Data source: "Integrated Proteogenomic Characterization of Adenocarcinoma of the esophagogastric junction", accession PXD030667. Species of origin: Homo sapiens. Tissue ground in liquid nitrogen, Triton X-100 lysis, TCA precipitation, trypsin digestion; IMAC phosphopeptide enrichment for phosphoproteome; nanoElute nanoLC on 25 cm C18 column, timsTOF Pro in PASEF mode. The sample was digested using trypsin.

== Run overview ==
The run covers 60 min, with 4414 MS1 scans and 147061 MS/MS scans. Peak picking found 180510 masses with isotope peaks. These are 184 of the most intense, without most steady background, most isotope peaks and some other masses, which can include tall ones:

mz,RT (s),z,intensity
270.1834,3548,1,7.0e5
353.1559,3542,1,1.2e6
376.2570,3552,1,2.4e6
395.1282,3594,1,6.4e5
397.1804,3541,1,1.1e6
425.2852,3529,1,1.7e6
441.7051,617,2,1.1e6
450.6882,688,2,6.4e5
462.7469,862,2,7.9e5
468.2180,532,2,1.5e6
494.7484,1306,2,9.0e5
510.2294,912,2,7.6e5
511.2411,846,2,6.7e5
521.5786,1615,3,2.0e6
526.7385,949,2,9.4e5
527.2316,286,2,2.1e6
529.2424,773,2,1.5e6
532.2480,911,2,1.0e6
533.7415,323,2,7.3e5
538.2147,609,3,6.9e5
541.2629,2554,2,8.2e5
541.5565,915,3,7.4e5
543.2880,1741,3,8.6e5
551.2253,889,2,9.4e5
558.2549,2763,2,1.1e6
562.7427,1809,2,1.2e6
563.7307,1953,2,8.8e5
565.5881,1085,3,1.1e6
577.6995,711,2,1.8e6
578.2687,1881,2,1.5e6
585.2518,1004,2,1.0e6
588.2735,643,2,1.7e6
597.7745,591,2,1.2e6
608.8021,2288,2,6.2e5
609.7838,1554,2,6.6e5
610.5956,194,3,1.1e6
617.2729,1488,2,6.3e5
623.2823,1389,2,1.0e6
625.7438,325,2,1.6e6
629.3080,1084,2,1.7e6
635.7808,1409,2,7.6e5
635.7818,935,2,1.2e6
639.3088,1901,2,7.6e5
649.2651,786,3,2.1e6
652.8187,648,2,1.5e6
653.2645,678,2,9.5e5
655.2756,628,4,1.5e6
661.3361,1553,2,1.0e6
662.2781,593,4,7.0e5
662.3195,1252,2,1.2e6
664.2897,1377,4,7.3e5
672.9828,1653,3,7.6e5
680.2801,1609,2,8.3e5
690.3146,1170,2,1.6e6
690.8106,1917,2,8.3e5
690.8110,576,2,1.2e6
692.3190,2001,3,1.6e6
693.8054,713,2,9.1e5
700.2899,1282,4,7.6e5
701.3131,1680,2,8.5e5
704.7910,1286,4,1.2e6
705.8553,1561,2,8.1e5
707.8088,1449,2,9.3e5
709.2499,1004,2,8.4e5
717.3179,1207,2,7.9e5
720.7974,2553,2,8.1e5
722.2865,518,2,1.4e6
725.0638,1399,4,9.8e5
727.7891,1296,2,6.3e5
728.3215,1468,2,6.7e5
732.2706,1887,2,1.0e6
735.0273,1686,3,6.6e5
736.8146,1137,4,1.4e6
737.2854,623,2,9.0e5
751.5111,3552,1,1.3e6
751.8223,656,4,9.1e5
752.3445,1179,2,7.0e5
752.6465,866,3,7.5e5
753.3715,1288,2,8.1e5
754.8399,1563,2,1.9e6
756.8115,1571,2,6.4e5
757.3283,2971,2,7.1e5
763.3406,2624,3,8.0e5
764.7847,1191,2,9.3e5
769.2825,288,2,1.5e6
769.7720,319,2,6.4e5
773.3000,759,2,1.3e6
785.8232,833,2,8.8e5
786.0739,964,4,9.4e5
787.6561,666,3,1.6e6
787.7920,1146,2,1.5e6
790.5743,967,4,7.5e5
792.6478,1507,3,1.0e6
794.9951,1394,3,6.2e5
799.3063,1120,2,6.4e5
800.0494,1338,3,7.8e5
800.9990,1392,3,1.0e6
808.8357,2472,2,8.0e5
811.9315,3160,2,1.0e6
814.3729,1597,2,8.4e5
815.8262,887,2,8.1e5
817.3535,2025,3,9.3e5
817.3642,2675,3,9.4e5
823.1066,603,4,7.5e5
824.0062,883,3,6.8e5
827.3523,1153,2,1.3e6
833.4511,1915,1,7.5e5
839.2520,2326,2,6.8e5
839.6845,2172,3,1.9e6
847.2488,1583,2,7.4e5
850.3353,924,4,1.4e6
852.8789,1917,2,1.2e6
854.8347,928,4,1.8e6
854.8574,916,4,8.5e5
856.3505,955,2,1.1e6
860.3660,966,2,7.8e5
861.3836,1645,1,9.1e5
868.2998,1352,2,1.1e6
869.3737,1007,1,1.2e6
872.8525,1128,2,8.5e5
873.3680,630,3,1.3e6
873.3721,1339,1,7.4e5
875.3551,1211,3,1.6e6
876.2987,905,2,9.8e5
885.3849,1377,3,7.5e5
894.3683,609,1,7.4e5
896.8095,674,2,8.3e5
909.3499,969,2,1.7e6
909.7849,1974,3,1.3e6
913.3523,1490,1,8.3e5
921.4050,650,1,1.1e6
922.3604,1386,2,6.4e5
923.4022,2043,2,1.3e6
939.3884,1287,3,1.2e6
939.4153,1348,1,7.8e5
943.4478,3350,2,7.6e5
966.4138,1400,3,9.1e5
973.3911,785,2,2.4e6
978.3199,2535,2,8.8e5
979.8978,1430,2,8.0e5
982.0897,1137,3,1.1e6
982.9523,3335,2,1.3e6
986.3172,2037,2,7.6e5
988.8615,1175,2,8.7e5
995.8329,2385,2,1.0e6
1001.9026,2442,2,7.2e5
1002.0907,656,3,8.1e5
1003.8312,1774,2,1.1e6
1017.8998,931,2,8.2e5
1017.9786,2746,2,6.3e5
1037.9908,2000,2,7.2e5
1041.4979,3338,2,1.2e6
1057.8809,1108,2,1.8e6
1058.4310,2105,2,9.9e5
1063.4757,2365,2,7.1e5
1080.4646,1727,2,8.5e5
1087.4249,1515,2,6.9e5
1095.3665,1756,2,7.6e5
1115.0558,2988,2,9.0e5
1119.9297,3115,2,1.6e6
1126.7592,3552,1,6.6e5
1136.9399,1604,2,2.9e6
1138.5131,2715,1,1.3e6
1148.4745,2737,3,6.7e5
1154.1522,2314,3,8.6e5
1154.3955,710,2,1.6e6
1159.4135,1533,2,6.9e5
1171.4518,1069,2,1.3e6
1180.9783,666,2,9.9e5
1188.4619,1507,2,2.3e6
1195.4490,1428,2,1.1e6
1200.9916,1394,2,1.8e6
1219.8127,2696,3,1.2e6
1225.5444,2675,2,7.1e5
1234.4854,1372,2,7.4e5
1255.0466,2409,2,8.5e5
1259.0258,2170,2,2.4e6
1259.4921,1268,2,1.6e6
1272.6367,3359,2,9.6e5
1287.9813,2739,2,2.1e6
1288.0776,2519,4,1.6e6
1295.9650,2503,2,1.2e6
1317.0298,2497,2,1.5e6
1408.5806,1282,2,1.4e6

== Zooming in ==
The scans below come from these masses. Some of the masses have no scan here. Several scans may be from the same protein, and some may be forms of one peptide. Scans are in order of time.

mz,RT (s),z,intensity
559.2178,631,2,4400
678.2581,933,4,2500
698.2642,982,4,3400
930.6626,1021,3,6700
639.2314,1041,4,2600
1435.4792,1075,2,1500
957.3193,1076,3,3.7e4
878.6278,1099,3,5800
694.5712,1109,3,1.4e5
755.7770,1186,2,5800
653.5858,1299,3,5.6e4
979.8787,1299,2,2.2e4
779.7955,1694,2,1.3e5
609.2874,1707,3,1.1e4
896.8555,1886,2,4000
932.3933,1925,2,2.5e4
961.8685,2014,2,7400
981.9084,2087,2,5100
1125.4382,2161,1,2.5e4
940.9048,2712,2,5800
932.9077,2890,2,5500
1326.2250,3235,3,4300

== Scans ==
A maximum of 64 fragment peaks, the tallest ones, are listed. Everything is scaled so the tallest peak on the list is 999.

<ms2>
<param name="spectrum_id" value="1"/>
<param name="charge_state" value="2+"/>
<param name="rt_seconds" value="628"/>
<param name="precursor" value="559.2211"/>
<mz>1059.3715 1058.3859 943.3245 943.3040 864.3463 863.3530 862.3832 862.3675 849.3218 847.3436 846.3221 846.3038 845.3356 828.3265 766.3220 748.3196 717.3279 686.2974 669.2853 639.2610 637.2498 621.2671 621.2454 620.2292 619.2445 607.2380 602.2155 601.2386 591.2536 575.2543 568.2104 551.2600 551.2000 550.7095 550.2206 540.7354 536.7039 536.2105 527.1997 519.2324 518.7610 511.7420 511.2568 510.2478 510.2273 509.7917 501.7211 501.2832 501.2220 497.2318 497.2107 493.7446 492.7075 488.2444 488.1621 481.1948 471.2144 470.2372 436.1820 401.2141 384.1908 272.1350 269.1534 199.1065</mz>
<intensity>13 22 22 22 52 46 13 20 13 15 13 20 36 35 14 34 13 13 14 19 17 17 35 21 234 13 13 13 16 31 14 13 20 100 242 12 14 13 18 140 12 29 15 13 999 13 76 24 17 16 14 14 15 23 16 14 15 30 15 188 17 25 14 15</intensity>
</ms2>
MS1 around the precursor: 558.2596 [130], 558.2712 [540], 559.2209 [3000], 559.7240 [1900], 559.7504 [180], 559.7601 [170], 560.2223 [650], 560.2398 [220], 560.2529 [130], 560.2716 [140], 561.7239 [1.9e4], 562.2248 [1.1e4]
Rank 1: RDYDS[Phospho]PER [high, 98%]
Source protein: RNA-binding protein 5 (RBM5, P52756)
Ion assignments: 272.1350 b2; 384.1908 y3-NH3; 401.2141 y3; 470.2372 y4-H3PO4; 510.2273 prec-H3PO4++; 550.2206 b4; 550.7095 prec-NH3++; 568.2104 y4; 619.2445 b5-H3PO4; 748.3196 y6-H3PO4; 845.3356 b7-H3PO4; 846.3038 y6; 863.3530 y7-H3PO4; 943.3245 b7

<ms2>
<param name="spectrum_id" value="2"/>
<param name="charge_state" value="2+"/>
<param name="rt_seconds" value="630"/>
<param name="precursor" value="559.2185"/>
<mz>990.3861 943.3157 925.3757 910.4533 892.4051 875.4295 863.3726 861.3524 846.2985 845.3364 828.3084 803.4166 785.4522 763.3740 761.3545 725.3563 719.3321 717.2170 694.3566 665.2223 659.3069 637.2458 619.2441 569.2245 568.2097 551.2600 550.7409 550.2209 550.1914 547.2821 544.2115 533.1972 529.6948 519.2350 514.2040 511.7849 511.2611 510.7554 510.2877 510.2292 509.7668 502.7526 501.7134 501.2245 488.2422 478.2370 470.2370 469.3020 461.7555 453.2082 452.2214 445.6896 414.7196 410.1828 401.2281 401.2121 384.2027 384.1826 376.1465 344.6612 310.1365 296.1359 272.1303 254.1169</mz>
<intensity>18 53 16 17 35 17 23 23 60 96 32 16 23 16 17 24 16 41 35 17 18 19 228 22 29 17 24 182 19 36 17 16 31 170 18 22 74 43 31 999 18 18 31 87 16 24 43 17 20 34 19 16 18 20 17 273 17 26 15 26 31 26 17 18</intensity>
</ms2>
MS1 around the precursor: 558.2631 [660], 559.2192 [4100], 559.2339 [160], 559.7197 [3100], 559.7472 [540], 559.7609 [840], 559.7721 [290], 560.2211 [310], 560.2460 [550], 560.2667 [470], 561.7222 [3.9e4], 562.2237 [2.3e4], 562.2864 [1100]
The same precursor as scan 1 and at about the same time. Shared peaks include scan 1's b2, b4, b7, y3, y4 and y6.
Rank 1: RDYDS[Phospho]PER [fairly high, 95%]
Source protein: RNA-binding protein 5 (RBM5, P52756)
Ion assignments: 272.1303 b2; 384.1826 y3-NH3; 401.2121 y3; 470.2370 y4-H3PO4; 510.2292 prec-H3PO4++; 533.1972 b4-NH3; 550.2209 b4; 568.2097 y4; 619.2441 b5-H3PO4; 665.2223 y5-H2O; 717.2170 b5; 845.3364 b7-H3PO4; 846.2985 y6; 943.3157 b7

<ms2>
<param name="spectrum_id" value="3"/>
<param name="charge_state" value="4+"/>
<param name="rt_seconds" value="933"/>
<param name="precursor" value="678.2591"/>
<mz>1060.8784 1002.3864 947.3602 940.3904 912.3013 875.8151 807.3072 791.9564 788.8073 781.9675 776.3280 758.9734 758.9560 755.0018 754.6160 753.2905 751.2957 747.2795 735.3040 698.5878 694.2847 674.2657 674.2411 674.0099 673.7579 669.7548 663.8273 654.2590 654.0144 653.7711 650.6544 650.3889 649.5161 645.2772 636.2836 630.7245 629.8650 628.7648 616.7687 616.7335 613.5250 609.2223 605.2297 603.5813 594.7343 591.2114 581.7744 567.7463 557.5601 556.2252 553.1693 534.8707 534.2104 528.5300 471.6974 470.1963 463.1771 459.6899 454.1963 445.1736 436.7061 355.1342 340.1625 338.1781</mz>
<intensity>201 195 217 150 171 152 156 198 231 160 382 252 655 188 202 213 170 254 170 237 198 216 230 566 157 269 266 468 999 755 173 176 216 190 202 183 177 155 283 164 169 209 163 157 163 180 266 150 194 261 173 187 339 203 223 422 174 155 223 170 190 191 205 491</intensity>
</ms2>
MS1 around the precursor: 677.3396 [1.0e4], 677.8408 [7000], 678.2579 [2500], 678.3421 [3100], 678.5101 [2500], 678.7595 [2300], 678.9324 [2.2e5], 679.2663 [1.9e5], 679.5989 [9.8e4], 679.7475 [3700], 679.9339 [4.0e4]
Rank 1: RNS[Phospho]DRSEDGYHSDGDYGEHDYR [medium, 65%] / RNSDRS[Phospho]EDGYHSDGDYGEHDYR [very low, 25%] / RNSDRSEDGY[Phospho]HSDGDYGEHDYR [very low, 5%]
Localization is not certain.
Source protein: RNA-binding protein 5 (RBM5, P52756)
Ion assignments, assuming the first: 338.1781 y2; 355.1342 b5++; 463.1771 b7++; 470.1963 y7++; 471.6974 b8-H3PO4++; 553.1693 b4; 556.2252 y9++; 557.5601 y14+++; 591.2114 b15+++; 605.2297 y10-NH3++; 630.7245 b10++; 653.7711 prec-H3PO4++++; 673.7579 prec-H2O++++; 674.0099 prec-NH3++++; 674.2657 prec-NH3++++ M+1; 751.2957 b13-H3PO4++; 753.2905 b19+++; 776.3280 y6; 807.3072 y13++; 947.3602 b17-H3PO4++; 1060.8784 b18++

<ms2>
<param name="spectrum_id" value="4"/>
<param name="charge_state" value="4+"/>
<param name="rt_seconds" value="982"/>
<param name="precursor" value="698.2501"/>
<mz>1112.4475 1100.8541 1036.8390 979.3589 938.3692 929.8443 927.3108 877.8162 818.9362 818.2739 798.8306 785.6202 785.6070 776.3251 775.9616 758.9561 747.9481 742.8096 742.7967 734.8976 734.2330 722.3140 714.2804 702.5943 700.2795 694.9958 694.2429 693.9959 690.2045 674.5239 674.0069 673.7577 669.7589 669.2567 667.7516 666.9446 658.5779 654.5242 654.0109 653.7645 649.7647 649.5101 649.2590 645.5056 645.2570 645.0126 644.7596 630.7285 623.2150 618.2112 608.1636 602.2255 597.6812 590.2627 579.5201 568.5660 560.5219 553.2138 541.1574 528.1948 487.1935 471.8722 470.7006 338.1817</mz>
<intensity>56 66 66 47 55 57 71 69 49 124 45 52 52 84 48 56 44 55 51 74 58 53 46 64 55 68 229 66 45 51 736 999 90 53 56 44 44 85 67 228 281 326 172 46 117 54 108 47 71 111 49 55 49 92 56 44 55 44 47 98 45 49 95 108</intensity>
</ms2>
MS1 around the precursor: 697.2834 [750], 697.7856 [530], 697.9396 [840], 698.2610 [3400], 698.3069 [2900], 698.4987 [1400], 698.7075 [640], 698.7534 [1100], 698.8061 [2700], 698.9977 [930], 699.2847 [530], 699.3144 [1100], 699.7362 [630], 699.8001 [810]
Rank 1: RNSDRSEDGY[Phospho]HSDGDY[Phospho]GEHDYR [very low, 25%] / RNSDRSEDGY[Phospho]HS[Phospho]DGDYGEHDYR [very low, 10%] / RNSDRS[Phospho]EDGYHS[Phospho]DGDYGEHDYR [very low, 5%] / RNS[Phospho]DRSEDGYHS[Phospho]DGDYGEHDYR [very low, 5%]
Localization is not certain.
Source protein: RNA-binding protein 5 (RBM5, P52756), if the peptide is right
Ion assignments, assuming the first: 338.1817 y2; 590.2627 y4; 630.7285 b10++; 673.7577 prec-H3PO4++++; 674.0069 prec-H3PO4++++ M+1; 693.9959 prec-NH3++++; 734.2330 b18+++; 776.3251 y6; 818.2739 b20+++; 1100.8541 b18++

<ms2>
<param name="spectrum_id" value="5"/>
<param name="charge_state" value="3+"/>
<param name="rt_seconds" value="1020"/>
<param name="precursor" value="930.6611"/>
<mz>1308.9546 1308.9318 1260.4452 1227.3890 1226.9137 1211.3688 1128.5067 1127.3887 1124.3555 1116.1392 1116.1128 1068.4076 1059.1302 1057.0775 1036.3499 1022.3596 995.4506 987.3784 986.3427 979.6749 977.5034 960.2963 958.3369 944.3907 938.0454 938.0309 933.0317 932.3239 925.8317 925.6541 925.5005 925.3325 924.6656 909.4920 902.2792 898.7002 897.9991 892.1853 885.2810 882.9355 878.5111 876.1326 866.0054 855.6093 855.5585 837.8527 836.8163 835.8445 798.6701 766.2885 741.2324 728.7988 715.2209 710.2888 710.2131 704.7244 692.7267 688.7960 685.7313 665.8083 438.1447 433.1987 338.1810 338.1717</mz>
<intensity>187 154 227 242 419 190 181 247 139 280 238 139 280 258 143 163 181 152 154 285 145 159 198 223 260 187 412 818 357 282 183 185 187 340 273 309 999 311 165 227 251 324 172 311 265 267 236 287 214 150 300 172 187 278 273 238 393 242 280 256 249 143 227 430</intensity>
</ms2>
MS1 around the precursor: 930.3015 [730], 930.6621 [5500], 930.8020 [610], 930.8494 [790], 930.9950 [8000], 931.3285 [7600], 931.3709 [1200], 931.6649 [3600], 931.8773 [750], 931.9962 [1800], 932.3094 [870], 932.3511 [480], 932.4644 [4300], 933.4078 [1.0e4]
Rank 1: RNSDRSEDGY[Phospho]HS[Phospho]DGDYGEHDYR [very low, 10%] / RNSDRSEDGY[Phospho]HSDGDY[Phospho]GEHDYR [very low, 10%] / RNS[Phospho]DRSEDGYHS[Phospho]DGDYGEHDYR [very low, 10%] / RNSDRS[Phospho]EDGYHS[Phospho]DGDYGEHDYR [very low, 5%]
Localization is not certain.
Source protein: RNA-binding protein 5 (RBM5, P52756), if the peptide is right
Ion assignments, assuming the first: 338.1810 y2; 897.9991 prec-H3PO4+++; 924.6656 prec-H2O+++; 1036.3499 b17++; 1226.9137 b20++; 1260.4452 b10; 1308.9318 y21-NH3++

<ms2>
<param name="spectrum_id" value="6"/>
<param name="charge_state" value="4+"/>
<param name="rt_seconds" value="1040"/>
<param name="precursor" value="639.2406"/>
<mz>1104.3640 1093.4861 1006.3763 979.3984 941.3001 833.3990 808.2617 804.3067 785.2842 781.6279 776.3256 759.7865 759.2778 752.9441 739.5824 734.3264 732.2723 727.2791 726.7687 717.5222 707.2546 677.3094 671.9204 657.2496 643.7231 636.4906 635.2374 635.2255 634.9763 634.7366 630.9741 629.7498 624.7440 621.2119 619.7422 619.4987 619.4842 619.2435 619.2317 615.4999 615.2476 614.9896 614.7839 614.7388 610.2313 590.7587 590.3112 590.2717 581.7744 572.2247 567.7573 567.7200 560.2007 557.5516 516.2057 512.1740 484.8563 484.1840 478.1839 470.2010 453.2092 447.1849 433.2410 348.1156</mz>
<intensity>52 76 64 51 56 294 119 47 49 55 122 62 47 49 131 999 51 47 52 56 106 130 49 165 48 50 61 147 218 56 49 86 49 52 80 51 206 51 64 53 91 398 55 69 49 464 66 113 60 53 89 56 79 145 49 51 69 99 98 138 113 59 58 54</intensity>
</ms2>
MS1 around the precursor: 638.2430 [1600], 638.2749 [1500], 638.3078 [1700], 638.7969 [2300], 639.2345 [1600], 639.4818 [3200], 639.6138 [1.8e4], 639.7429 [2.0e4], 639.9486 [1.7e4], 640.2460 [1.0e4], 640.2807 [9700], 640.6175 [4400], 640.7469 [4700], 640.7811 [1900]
Rank 1: NSDRS[Phospho]EDGYHSDGDYGEHDYR [low, 45%] / NS[Phospho]DRSEDGYHSDGDYGEHDYR [low, 40%]
Localization is not certain.
Source protein: RNA-binding protein 5 (RBM5, P52756)
Ion assignments, assuming the first: 453.2092 y3; 470.2010 y7++; 484.1840 y12+++; 557.5516 y14+++; 572.2247 b10-H3PO4++; 590.2717 y4; 614.7388 prec-H3PO4++++; 621.2119 b10++; 634.7366 prec-H2O++++; 634.9763 prec-NH3++++; 635.2255 prec-NH3++++ M+1; 657.2496 y11++; 739.5824 b19+++; 759.2778 b14-H3PO4++; 759.7865 b14-H3PO4++ M+1; 776.3256 y6; 808.2617 b14++; 941.3001 b8; 1006.3763 b9-H3PO4; 1104.3640 b9

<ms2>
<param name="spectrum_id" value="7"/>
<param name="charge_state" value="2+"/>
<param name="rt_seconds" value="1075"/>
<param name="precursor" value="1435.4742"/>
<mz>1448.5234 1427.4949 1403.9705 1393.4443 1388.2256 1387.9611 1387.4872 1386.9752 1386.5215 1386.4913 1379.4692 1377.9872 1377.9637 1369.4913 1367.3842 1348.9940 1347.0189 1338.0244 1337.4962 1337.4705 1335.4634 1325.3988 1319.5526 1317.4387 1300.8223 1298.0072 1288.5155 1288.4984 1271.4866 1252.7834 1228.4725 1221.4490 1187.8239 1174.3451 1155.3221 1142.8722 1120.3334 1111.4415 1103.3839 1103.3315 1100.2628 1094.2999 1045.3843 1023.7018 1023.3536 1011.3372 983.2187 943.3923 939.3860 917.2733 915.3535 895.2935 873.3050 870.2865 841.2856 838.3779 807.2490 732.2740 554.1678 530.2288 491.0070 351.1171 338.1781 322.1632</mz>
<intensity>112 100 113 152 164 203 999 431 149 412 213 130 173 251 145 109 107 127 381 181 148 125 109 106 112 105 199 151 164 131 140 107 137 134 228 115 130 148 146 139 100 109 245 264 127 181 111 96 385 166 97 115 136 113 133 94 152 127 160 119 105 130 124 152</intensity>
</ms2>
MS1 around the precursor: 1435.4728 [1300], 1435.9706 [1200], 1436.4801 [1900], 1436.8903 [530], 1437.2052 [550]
Rank 1: RNS[Phospho]DRS[Phospho]EDGYHS[Phospho]DGDYGEHDYR [low, 45%] / RNS[Phospho]DRS[Phospho]EDGY[Phospho]HSDGDYGEHDYR [very low, 5%]
Localization is not certain.
Source protein: RNA-binding protein 5 (RBM5, P52756), if the peptide is right
Ion assignments, assuming the first: 338.1781 y2; 939.3860 y7; 1111.4415 y9; 1120.3334 b8; 1393.4443 y11

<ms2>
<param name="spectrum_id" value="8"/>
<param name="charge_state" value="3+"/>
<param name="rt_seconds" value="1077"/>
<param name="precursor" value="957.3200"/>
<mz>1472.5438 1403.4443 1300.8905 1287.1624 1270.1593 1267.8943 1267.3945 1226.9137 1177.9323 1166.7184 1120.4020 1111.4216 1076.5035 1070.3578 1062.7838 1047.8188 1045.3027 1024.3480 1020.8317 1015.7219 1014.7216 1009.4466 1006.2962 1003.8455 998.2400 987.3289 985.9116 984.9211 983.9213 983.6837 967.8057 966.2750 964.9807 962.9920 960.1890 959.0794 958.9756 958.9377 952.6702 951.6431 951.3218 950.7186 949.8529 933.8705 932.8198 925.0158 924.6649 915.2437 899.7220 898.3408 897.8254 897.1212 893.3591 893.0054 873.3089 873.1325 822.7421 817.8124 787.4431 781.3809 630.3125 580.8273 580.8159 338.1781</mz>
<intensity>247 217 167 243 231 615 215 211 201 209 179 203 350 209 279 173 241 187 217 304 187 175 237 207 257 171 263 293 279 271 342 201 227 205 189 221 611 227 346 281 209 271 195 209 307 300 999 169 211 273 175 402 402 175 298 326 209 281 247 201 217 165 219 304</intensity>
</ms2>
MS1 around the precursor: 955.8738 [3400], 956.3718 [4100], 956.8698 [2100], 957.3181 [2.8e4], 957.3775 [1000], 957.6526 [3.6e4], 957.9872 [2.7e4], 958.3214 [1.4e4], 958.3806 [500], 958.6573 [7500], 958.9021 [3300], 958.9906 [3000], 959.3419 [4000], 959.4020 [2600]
Rank 1: unassigned

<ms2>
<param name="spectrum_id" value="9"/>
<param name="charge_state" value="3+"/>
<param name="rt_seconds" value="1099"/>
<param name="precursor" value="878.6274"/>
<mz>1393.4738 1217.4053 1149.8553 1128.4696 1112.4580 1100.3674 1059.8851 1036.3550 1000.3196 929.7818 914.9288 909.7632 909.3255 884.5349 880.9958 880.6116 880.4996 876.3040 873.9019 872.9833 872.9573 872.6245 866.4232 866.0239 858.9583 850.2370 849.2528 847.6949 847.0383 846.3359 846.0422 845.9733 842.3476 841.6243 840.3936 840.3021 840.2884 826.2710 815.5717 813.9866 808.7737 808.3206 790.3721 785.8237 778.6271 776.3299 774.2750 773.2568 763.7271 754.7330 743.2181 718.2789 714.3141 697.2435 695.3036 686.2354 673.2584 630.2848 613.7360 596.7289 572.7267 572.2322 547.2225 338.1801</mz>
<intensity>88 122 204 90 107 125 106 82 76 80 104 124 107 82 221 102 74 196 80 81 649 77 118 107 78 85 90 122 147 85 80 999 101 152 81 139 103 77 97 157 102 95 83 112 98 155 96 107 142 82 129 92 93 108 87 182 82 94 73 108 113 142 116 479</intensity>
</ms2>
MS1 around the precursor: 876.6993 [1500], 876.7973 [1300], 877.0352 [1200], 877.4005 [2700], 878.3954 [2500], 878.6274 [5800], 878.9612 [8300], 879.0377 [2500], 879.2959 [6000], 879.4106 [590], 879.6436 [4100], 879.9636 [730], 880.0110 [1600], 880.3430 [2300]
Rank 1: NSDRS[Phospho]EDGYHS[Phospho]DGDYGEHDYR [very low, 15%] / NS[Phospho]DRSEDGYHS[Phospho]DGDYGEHDYR [very low, 15%] / NSDRS[Phospho]EDGYHSDGDY[Phospho]GEHDYR [very low, 10%] / NS[Phospho]DRSEDGYHSDGDY[Phospho]GEHDYR [very low, 10%]
Localization is not certain.
Source protein: RNA-binding protein 5 (RBM5, P52756), if the peptide is right
Ion assignments, assuming the first: 338.1801 y2; 547.2225 y9-H2O++; 572.2322 b10-H3PO4++; 613.7360 y10++; 697.2435 y11++; 776.3299 y6; 845.9733 prec-H3PO4+++; 872.6245 prec-H2O+++; 872.9573 prec-NH3+++; 929.7818 b15++; 1393.4738 y11

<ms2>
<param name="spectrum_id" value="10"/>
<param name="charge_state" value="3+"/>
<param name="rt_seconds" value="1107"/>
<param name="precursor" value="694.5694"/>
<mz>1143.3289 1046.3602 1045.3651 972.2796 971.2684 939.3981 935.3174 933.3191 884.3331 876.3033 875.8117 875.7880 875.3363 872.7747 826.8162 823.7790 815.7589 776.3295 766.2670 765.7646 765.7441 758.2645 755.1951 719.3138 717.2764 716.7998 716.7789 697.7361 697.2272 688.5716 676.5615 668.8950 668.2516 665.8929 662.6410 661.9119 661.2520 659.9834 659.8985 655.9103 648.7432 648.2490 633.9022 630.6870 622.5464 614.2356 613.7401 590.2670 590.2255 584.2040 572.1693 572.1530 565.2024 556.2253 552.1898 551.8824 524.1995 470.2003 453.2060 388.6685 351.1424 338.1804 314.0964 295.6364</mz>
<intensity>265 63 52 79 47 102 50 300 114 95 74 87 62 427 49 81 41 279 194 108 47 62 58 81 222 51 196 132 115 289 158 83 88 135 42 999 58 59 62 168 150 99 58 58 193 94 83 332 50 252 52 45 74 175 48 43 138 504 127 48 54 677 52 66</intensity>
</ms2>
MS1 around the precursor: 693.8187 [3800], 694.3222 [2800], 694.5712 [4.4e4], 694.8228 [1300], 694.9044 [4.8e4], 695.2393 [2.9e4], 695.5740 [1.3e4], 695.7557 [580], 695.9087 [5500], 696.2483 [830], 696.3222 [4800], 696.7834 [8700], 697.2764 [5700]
Rank 1: SEDGYHS[Phospho]DGDYGEHDYR [high, 99%]
Source protein: RNA-binding protein 5 (RBM5, P52756)
Ion assignments: 295.6364 y4++; 314.0964 b3-H2O; 338.1804 y2; 388.6685 y6++; 453.2060 y3; 470.2003 y7++; 524.1995 a5; 552.1898 b5; 556.2253 y9++; 572.1693 b10++; 584.2040 y14+++; 590.2670 y4; 613.7401 y10++; 622.5464 y15+++; 648.2490 y11-H3PO4++; 661.9119 prec-H3PO4+++; 688.5716 prec-H2O+++; 697.2272 y11++; 697.7361 b13-H3PO4++; 716.7789 y12-H3PO4++; 717.2764 y12-H3PO4++ M+1; 719.3138 y5; 758.2645 b7-H3PO4; 765.7646 y12++; 766.2670 b14-H3PO4++; 776.3295 y6; 823.7790 b15-H3PO4++; 826.8162 y14-H3PO4++; 872.7747 b15++; 875.8117 y14++; 884.3331 y15-H3PO4++; 933.3191 y15++; 939.3981 y7; 971.2684 b8; 1045.3651 b10-H3PO4; 1046.3602 b10-H3PO4 M+1; 1143.3289 b10

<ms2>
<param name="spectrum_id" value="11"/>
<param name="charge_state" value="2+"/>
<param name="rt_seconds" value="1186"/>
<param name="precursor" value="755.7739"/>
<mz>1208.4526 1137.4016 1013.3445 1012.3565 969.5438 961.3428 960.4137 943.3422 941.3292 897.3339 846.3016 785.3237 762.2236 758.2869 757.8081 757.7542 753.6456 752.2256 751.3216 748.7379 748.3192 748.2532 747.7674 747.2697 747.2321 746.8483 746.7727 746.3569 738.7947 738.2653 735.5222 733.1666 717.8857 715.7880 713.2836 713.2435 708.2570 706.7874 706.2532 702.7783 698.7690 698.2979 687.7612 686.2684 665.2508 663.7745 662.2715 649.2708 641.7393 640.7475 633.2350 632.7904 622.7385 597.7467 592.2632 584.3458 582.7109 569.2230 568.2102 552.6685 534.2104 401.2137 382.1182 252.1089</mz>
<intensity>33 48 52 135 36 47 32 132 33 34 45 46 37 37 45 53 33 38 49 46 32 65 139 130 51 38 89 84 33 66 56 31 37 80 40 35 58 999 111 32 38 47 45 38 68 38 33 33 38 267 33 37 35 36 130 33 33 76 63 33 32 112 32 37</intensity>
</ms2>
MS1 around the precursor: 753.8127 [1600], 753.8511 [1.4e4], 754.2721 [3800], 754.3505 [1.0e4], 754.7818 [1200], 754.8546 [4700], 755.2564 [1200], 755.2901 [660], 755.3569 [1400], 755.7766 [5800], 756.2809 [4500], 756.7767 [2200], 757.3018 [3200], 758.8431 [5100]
Against scan 1, the neutral mass is about 393.11 Da heavier. Shared peaks include scan 1's y3, y4 and y6. Moved by the same mass: scan 1's b2 to 665.2508 (b5 here), b4 to 943.3422 (b7 here).
Rank 1: DDYRDYDS[Phospho]PER [high, 99%]
Source protein: RNA-binding protein 5 (RBM5, P52756)
Ion assignments: 401.2137 y3; 568.2102 y4; 640.7475 y9++; 649.2708 y10-H3PO4++; 665.2508 b5; 706.7874 prec-H3PO4++; 746.7727 prec-H2O++; 747.2697 prec-NH3++; 747.7674 prec-NH3++ M+1; 748.3192 y6-H3PO4; 846.3016 y6; 943.3422 b7; 1012.3565 b8-H3PO4

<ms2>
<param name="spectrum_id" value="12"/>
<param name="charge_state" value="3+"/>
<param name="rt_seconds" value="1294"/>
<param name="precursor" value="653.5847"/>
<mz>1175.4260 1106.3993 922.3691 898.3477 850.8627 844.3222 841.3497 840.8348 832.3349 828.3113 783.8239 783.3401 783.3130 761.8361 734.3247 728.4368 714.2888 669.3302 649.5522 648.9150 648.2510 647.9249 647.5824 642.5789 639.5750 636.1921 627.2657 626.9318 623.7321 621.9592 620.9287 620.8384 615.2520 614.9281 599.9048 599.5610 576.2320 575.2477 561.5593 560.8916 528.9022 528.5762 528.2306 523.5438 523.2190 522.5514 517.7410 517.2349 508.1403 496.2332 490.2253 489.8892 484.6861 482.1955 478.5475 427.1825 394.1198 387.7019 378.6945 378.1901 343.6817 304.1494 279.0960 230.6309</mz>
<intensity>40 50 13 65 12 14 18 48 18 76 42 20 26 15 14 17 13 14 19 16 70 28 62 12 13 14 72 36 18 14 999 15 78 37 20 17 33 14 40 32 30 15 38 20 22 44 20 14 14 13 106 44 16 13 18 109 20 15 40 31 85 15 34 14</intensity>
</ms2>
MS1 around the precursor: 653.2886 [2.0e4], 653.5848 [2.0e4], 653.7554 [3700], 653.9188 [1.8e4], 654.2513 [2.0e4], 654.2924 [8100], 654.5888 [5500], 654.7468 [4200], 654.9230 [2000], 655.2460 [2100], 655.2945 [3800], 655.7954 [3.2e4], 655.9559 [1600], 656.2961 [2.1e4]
Rank 1: YDDYRDYDS[Phospho]PERER [high, 99%]
Source protein: RNA-binding protein 5 (RBM5, P52756)
Ion assignments: 230.6309 y3++; 279.0960 b2; 343.6817 y5++; 378.1901 y6-H3PO4++; 394.1198 b3; 427.1825 y6++; 484.6861 y7++; 517.2349 y8-H3PO4++; 522.5514 y11+++; 560.8916 y12+++; 620.9287 prec-H3PO4+++; 623.7321 y9++; 647.5824 prec-H2O+++; 647.9249 prec-NH3+++; 669.3302 y5-NH3; 734.3247 y11-H3PO4++; 783.3130 y11++; 828.3113 b6; 832.3349 y12-NH3++; 840.8348 y12++; 898.3477 y13++; 1106.3993 b8; 1175.4260 b9-H3PO4

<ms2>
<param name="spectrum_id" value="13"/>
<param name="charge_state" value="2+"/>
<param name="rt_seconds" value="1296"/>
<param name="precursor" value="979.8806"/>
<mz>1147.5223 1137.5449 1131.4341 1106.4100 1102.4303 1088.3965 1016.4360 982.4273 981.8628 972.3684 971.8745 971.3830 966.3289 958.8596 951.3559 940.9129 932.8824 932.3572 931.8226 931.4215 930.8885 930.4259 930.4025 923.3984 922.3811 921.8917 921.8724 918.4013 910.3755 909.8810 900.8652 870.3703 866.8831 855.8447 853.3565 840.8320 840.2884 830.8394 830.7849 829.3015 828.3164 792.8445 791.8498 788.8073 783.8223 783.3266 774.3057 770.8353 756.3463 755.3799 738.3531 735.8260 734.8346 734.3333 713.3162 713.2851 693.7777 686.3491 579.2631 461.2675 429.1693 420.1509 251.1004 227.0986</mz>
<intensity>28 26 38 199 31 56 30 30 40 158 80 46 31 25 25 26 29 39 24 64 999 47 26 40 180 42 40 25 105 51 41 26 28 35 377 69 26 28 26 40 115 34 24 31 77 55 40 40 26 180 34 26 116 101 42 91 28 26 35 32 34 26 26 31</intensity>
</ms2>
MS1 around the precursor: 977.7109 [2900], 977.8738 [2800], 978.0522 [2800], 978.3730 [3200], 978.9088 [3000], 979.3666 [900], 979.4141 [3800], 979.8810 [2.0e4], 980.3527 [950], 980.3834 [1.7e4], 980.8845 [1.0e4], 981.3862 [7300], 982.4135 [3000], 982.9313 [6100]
Same neutral mass as scan 12, at another charge and at about the same time. The peaks in common include that scan's b6, b8, y11++ and y12++.
Rank 1: YDDYRDYDS[Phospho]PERER [fairly high, 90%]
Source protein: RNA-binding protein 5 (RBM5, P52756)
Ion assignments: 251.1004 a2; 686.3491 y5; 713.2851 b5; 734.3333 y11-H3PO4++; 734.8346 y11-H3PO4++ M+1; 755.3799 y6-H3PO4; 774.3057 y11-H2O++; 783.3266 y11++; 783.8223 y11++ M+1; 791.8498 y12-H3PO4++; 828.3164 b6; 840.8320 y12++; 853.3565 y6; 930.8885 prec-H3PO4++; 951.3559 y7-NH3; 971.3830 prec-NH3++; 1088.3965 b8-H2O; 1106.4100 b8; 1131.4341 y8

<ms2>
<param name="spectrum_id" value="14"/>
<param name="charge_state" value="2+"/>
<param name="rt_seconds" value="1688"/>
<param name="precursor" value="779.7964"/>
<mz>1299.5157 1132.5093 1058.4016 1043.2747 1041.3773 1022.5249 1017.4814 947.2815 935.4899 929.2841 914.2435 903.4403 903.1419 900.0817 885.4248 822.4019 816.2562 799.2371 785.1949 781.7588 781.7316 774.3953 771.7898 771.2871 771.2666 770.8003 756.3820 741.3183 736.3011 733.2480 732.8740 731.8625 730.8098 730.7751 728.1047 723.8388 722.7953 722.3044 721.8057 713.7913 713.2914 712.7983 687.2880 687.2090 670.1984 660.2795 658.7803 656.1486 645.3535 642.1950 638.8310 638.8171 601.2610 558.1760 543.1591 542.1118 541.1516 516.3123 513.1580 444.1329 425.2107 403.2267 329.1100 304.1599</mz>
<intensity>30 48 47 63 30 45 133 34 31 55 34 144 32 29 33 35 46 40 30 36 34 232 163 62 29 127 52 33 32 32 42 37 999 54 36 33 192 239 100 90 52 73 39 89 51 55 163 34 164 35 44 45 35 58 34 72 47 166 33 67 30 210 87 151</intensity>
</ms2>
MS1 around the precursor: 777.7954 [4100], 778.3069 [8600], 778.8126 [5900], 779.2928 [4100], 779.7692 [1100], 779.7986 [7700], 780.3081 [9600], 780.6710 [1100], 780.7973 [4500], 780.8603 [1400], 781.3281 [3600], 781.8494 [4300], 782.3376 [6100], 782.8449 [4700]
Rank 1: SGDS[Phospho]DNEEELVER [high, 98%]
Source protein: RNA-binding protein 5 (RBM5, P52756)
Ion assignments: 304.1599 y2; 329.1100 b4-H3PO4; 403.2267 y3; 444.1329 b5-H3PO4; 516.3123 y4; 542.1118 b5; 558.1760 b6-H3PO4; 601.2610 y10-H3PO4++; 645.3535 y5; 656.1486 b6; 658.7803 y11-H3PO4++; 687.2880 y12-H3PO4++; 730.8098 prec-H3PO4++; 756.3820 y6-H2O; 770.8003 prec-H2O++; 771.2871 prec-NH3++; 774.3953 y6; 785.1949 b7; 816.2562 b8-H3PO4; 885.4248 y7-H2O; 903.4403 y7; 914.2435 b8; 1017.4814 y8; 1043.2747 b9; 1132.5093 y9; 1299.5157 y10

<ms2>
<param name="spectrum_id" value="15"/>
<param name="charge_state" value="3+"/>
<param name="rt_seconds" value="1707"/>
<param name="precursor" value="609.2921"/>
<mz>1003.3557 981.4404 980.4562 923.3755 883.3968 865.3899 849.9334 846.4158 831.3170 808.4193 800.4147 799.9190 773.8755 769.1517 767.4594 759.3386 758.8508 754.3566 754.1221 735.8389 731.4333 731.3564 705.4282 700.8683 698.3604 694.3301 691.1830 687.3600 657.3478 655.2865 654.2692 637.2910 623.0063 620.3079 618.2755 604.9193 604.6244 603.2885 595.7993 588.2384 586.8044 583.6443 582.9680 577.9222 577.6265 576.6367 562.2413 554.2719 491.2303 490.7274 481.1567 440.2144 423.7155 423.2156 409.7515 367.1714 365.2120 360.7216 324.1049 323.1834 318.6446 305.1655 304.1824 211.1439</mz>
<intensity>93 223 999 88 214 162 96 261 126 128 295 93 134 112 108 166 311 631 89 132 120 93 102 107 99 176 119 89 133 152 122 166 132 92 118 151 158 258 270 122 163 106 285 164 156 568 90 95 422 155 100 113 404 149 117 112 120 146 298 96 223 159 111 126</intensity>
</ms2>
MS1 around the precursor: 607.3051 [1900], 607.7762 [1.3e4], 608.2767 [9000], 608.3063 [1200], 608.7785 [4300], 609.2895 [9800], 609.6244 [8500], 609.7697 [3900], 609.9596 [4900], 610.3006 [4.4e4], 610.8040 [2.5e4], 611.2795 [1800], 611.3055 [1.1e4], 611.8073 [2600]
Rank 1: RS[Phospho]PSKPLPEVTDEYK [fairly high, 95%]
Source protein: Lupus La protein (SSB, P05455)
Ion assignments: 211.1439 PL internal; 318.6446 b5++; 323.1834 b3-H3PO4; 324.1049 b2; 367.1714 b6++; 423.7155 b7++; 490.7274 y8++; 576.6367 prec-H3PO4+++; 595.7993 y10++; 603.2885 prec-H2O+++; 618.2755 b5-H2O; 655.2865 y5; 694.3301 b12++; 754.3566 y6; 758.8508 b13++; 846.4158 b7; 865.3899 y7-H2O; 883.3968 y7; 980.4562 y8

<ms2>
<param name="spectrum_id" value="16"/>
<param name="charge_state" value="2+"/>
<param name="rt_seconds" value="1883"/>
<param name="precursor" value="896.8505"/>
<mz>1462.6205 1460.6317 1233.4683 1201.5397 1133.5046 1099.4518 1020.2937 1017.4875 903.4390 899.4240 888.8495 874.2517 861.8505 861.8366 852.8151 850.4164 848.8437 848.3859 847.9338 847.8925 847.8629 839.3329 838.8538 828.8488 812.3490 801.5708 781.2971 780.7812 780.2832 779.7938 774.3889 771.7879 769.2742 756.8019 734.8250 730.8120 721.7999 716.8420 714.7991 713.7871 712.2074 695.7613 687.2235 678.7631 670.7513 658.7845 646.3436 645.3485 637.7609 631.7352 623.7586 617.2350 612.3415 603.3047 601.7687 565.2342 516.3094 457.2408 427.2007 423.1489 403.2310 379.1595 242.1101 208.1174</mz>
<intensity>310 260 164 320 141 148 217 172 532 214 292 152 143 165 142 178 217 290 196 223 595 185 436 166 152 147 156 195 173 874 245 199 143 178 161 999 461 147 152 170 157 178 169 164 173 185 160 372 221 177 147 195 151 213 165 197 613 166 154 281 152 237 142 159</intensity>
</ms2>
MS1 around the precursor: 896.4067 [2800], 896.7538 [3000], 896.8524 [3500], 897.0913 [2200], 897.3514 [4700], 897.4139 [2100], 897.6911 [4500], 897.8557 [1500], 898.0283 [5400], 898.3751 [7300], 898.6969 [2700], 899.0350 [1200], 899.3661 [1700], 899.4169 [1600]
Relative to scan 14, this peptide measures about 234.11 Da heavier. The peaks in common include scan 14's y3, y4, y5, y6, y7 and y8.
Rank 1: AYSGDS[Phospho]DNEEELVER [high, 99%]
Source protein: RNA-binding protein 5 (RBM5, P52756)
Ion assignments: 379.1595 b4; 403.2310 y3; 423.1489 YSGD internal; 516.3094 y4; 645.3485 y5; 658.7845 y11-H3PO4++; 730.8120 y13-H3PO4++; 774.3889 y6; 779.7938 y13++; 812.3490 y14-H3PO4++; 847.8629 prec-H3PO4++; 852.8151 y14-NH3++; 903.4390 y7; 1017.4875 y8; 1201.5397 y10-H3PO4; 1460.6317 y13-H3PO4

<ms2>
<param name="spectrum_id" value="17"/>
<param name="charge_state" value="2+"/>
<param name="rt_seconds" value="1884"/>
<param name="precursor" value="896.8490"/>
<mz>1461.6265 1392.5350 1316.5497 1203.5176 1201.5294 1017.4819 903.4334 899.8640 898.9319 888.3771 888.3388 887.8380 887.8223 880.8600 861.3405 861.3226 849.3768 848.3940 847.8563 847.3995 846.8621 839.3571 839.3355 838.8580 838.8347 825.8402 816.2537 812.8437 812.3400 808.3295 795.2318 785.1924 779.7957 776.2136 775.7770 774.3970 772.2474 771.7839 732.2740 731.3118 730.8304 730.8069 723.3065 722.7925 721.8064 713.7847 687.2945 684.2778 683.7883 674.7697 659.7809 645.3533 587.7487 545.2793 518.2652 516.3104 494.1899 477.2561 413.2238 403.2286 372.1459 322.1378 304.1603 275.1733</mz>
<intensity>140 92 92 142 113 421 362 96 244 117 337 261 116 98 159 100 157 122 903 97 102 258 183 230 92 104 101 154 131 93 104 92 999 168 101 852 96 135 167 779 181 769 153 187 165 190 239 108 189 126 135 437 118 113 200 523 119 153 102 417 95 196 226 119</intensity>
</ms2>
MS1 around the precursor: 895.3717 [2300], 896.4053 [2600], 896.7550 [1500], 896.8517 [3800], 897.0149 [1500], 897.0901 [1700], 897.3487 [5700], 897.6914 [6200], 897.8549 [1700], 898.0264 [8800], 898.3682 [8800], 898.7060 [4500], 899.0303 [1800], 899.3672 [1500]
The same precursor as scan 16 and at about the same time. The peaks in common include scan 16's y3, y4, y5, y6, y7, y8 and y13++.
Rank 1: AYSGDS[Phospho]DNEEELVER [high, 99%]
Source protein: RNA-binding protein 5 (RBM5, P52756)
Ion assignments: 304.1603 y2; 322.1378 b3; 403.2286 y3; 494.1899 b5; 516.3104 y4; 645.3533 y5; 687.2945 y12-H3PO4++; 730.8069 y13-H3PO4++; 731.3118 y13-H3PO4++ M+1; 774.3970 y6; 776.2136 b7; 779.7957 y13++; 812.3400 y14-H3PO4++; 812.8437 y14-H3PO4++ M+1; 847.8563 prec-H3PO4++; 861.3226 y14++; 887.8380 prec-H2O++; 888.3388 prec-NH3++; 903.4334 y7; 1017.4819 y8; 1201.5294 y10-H3PO4; 1316.5497 y11-H3PO4

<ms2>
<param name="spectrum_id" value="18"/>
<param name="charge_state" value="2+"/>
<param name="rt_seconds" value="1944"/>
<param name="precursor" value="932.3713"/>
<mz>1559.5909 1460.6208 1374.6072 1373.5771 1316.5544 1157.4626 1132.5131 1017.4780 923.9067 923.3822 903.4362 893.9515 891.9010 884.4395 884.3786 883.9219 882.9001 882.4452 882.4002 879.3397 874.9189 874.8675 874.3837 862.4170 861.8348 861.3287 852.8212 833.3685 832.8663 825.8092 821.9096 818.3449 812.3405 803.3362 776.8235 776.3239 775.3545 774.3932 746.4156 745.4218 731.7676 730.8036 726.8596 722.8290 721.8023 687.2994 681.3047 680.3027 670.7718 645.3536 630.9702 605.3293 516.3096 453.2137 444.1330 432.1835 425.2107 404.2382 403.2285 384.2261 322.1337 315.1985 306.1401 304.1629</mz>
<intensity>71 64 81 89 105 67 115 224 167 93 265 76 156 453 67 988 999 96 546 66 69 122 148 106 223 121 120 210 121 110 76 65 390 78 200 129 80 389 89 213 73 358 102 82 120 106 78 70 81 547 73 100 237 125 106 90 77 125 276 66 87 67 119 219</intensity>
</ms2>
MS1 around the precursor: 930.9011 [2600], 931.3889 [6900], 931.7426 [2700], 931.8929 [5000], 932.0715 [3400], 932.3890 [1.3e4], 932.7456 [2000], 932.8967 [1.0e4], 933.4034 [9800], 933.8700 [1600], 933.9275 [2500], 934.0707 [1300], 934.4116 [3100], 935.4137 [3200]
Compared with scan 16, this peptide measures about 71.04 Da heavier. The peaks in common include scan 16's y3, y4, y5, y6, y7 and y8.
Rank 1: AAYSGDS[Phospho]DNEEELVER [fairly high, 95%]
Source protein: RNA-binding protein 5 (RBM5, P52756)
Ion assignments: 304.1629 y2; 306.1401 b3; 403.2285 y3; 432.1835 b5-H2O; 516.3096 y4; 645.3536 y5; 687.2994 y12-H3PO4++; 730.8036 y13-H3PO4++; 774.3932 y6; 812.3405 y14-H3PO4++; 852.8212 y14-NH3++; 861.3287 y14++; 861.8348 y14++ M+1; 903.4362 y7; 1017.4780 y8; 1132.5131 y9; 1316.5544 y11-H3PO4; 1373.5771 y12-H3PO4; 1460.6208 y13-H3PO4

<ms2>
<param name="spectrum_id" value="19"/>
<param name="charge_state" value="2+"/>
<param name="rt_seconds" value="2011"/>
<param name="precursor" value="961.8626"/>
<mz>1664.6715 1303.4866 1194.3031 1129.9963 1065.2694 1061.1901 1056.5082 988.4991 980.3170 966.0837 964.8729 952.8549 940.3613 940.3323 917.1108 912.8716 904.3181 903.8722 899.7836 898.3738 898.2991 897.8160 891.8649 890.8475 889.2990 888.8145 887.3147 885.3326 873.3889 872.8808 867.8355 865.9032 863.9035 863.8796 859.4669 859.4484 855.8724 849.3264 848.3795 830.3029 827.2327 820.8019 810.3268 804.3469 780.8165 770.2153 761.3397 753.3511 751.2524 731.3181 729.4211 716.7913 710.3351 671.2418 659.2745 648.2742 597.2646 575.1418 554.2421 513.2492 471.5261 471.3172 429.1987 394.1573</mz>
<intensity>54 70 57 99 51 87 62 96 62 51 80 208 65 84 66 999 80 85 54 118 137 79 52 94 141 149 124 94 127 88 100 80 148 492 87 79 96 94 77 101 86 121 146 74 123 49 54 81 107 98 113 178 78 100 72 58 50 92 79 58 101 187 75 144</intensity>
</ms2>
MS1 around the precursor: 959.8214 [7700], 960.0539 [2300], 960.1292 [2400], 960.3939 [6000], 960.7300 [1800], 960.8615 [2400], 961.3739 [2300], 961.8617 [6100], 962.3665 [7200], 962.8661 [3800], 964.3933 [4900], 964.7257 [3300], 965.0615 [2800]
Rank 1: unknown

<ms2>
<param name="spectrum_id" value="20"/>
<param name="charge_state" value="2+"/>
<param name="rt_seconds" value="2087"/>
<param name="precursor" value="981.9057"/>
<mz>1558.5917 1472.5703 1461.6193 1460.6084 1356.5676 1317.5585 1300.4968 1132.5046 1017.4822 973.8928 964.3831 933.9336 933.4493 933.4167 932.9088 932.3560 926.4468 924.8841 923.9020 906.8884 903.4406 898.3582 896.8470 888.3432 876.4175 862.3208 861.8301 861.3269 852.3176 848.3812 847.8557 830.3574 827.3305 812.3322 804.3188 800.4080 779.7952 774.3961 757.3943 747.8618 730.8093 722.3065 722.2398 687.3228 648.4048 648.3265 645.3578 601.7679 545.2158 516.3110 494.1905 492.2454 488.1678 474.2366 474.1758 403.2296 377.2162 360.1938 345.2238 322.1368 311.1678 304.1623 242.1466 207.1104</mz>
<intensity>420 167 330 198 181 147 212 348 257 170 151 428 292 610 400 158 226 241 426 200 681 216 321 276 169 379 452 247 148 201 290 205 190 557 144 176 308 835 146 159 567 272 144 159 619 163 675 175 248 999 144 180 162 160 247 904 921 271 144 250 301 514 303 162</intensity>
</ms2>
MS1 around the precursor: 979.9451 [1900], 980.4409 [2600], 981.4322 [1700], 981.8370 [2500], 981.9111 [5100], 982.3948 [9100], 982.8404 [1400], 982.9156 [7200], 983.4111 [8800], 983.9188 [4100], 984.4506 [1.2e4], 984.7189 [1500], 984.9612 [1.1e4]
Compared with scan 18, this peptide measures about 99.07 Da heavier. Shared peaks include that scan's y3, y4, y5, y6, y7, y8, y9 and y14++.
Rank 1: VAAYSGDS[Phospho]DNEEELVER [fairly high, 90%] / VAAYS[Phospho]GDSDNEEELVER [very low, 10%]
Localization is not certain.
Source protein: RNA-binding protein 5 (RBM5, P52756)
Ion assignments, assuming the first: 242.1466 b3; 304.1623 y2; 322.1368 AYS internal; 403.2296 y3; 474.2366 b5-H2O; 492.2454 b5; 516.3110 y4; 645.3578 y5; 730.8093 y13-H3PO4++; 774.3961 y6; 779.7952 y13++; 812.3322 y14-H3PO4++; 847.8557 y15-H3PO4++; 852.3176 y14-H2O++; 861.3269 y14++; 861.8301 y14++ M+1; 888.3432 y15-NH3++; 896.8470 y15++; 903.4406 y7; 932.3560 y16++; 932.9088 prec-H3PO4++; 933.4167 prec-H3PO4++ M+1; 1017.4822 y8; 1132.5046 y9; 1460.6084 y13-H3PO4; 1461.6193 y13-H3PO4 M+1; 1558.5917 y13

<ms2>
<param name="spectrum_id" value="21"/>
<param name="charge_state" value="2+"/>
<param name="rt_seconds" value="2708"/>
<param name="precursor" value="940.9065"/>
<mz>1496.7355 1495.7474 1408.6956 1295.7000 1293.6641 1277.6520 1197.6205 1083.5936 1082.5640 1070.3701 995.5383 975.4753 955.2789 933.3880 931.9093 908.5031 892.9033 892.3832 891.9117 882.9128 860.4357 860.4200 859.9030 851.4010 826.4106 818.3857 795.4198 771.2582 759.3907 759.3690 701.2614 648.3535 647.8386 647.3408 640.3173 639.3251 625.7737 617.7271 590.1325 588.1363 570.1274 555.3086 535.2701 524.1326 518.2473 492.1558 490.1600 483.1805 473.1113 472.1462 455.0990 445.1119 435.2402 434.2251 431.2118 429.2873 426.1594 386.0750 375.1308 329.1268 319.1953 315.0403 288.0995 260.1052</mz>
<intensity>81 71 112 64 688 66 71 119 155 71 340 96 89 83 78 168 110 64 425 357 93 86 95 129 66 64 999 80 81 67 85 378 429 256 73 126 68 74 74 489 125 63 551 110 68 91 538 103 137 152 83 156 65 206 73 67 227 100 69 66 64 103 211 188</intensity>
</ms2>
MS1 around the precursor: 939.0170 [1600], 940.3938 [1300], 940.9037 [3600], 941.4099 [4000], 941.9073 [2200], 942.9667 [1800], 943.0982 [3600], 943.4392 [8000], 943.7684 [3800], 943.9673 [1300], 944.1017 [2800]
Rank 1: M[Oxidation]S[Phospho]ASDPNSSIFLTDTAK [high, 98%]
Source protein: Tryptophan--tRNA ligase, cytoplasmic (WARS1, P23381)
Ion assignments: 288.0995 b3-H3PO4; 315.0403 b2; 319.1953 y3; 375.1308 b4-H3PO4; 386.0750 b3; 431.2118 LTDT internal; 434.2251 y4; 445.1119 a4; 455.0990 b4-H2O; 473.1113 b4; 490.1600 b5-H3PO4; 518.2473 y5-NH3; 535.2701 y5; 570.1274 b5-H2O; 588.1363 b5; 647.3408 y12++; 648.3535 y6; 701.2614 b7-H3PO4; 795.4198 y7; 818.3857 y16-H3PO4++; 891.9117 prec-H3PO4++; 908.5031 y8; 931.9093 prec-H2O++; 955.2789 b9-H2O; 995.5383 y9; 1082.5640 y10; 1293.6641 y12; 1408.6956 y13; 1495.7474 y14

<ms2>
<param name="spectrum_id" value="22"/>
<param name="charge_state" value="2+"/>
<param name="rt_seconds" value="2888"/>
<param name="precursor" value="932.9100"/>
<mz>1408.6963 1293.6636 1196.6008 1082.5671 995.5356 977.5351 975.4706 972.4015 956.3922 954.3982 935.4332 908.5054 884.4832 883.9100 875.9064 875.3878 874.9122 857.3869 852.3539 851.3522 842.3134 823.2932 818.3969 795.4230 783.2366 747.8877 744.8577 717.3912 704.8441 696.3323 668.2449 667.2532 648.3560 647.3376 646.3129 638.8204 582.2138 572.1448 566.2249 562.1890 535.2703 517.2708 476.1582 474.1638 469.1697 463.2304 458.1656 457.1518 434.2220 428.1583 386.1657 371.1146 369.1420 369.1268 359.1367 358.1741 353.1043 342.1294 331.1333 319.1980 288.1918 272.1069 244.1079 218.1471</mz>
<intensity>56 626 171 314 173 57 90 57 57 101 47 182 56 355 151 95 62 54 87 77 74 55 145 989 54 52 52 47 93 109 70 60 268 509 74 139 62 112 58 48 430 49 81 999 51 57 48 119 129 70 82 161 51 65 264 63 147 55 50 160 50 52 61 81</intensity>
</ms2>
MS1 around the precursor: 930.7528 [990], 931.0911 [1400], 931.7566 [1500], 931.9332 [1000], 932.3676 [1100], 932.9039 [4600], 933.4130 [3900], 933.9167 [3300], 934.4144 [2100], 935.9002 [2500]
Against scan 21, this peptide measures about 15.99 Da lighter. Shared peaks include that scan's y6, y7, y8, y9, y10, y12, y12++ and y13. Moved by the same mass: scan 21's b5 to 572.1448.
Rank 1: MS[Phospho]ASDPNSSIFLTDTAK [low, 60%] / MSAS[Phospho]DPNSSIFLTDTAK [low, 40%]
Localization is not certain.
Source protein: Tryptophan--tRNA ligase, cytoplasmic (WARS1, P23381)
Ion assignments, assuming the first: 218.1471 y2; 272.1069 b3-H3PO4; 319.1980 y3; 359.1367 b4-H3PO4; 386.1657 PNSS internal; 434.2220 y4; 474.1638 b5-H3PO4; 535.2703 y5; 572.1448 b5; 638.8204 y12-NH3++; 646.3129 PNSSIF internal; 647.3376 y12++; 648.3560 y6; 696.3323 y13-NH3++; 704.8441 y13++; 783.2366 b7; 795.4230 y7; 818.3969 y16-H3PO4++; 883.9100 prec-H3PO4++; 908.5054 y8; 972.4015 b10-H3PO4; 977.5351 y9-H2O; 995.5356 y9; 1082.5671 y10; 1196.6008 y11; 1293.6636 y12; 1408.6963 y13

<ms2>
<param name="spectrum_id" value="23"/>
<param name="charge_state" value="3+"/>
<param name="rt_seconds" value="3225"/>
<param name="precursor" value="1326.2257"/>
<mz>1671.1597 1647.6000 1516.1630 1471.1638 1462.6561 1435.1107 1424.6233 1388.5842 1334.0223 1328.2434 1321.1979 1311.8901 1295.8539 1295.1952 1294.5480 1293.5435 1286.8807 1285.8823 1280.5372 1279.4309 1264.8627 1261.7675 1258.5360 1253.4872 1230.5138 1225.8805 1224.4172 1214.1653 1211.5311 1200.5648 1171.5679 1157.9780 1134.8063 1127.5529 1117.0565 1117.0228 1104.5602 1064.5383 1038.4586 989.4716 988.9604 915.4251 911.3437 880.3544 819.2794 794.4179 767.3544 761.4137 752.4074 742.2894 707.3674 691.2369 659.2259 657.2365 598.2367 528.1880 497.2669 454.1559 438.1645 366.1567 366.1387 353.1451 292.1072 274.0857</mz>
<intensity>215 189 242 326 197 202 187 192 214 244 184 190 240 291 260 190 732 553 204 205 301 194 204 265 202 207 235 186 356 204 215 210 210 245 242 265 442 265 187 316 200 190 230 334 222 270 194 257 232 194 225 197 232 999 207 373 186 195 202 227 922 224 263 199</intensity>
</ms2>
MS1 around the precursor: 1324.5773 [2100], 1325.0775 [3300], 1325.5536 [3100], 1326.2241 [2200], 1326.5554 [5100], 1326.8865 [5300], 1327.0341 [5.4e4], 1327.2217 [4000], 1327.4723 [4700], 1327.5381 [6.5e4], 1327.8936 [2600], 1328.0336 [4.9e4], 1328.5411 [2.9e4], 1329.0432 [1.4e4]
Rank 1: ADC[Carbamidomethyl]PPGNPAPTS[Phospho]NHGPDATEAEEDFVDPWTVQTSSAK via the M+1 peak [very low, 15%] / ADC[Carbamidomethyl]PPGNPAPTSNHGPDAT[Phospho]EAEEDFVDPWTVQTSSAK via the M+1 peak [very low, 10%] / ADC[Carbamidomethyl]PPGNPAPT[Phospho]SNHGPDATEAEEDFVDPWTVQTSSAK via the M+1 peak [very low, 5%]
Localization is not certain.
Source protein: Tryptophan--tRNA ligase, cytoplasmic (WARS1, P23381), if the peptide is right
Ion assignments, assuming the first: 598.2367 b6; 880.3544 b9; 1104.5602 y10; 1280.5372 b25-H3PO4++

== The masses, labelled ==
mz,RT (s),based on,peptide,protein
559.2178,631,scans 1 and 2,RDYDS[Phospho]PER,RBM5
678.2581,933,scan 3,RNS[Phospho]DRSEDGYHSDGDYGEHDYR (site uncertain),RBM5
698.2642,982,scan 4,RNSDRSEDGY[Phospho]HSDGDY[Phospho]GEHDYR (only a guess),"RBM5, if the peptide is right"
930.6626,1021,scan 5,RNSDRSEDGY[Phospho]HS[Phospho]DGDYGEHDYR (only a guess),"RBM5, if the peptide is right"
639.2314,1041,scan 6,NSDRS[Phospho]EDGYHSDGDYGEHDYR (site uncertain),RBM5
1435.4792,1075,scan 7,RNS[Phospho]DRS[Phospho]EDGYHS[Phospho]DGDYGEHDYR (only a guess),"RBM5, if the peptide is right"
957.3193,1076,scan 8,not assigned,-
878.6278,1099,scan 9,NSDRS[Phospho]EDGYHS[Phospho]DGDYGEHDYR (only a guess),"RBM5, if the peptide is right"
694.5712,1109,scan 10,SEDGYHS[Phospho]DGDYGEHDYR,RBM5
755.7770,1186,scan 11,DDYRDYDS[Phospho]PER,RBM5
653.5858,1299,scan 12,YDDYRDYDS[Phospho]PERER,RBM5
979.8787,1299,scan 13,YDDYRDYDS[Phospho]PERER,RBM5
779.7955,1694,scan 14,SGDS[Phospho]DNEEELVER,RBM5
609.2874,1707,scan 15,RS[Phospho]PSKPLPEVTDEYK,SSB
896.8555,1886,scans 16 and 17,AYSGDS[Phospho]DNEEELVER,RBM5
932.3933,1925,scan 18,AAYSGDS[Phospho]DNEEELVER,RBM5
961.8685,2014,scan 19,not assigned,-
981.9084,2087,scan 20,VAAYSGDS[Phospho]DNEEELVER (site uncertain),RBM5
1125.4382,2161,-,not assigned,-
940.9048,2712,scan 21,M[Oxidation]S[Phospho]ASDPNSSIFLTDTAK,WARS1
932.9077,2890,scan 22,MS[Phospho]ASDPNSSIFLTDTAK (site uncertain),WARS1
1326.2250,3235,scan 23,ADC[Carbamidomethyl]PPGNPAPTS[Phospho]NHGPDATEAEEDFVDPWTVQTSSAK via the M+1 peak (only a guess),"WARS1, if the peptide is right"

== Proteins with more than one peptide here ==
- Scans 1, 2, 3, 6, 10, 11, 12, 13, 14, 16, 17, 18 and 20: 10 peptides of RNA-binding protein 5 (RBM5, P52756). These scans cover residues 51-64, 67-88 and 617-633 of its 815 residues. Scans 4, 5, 7 and 9 may belong here too.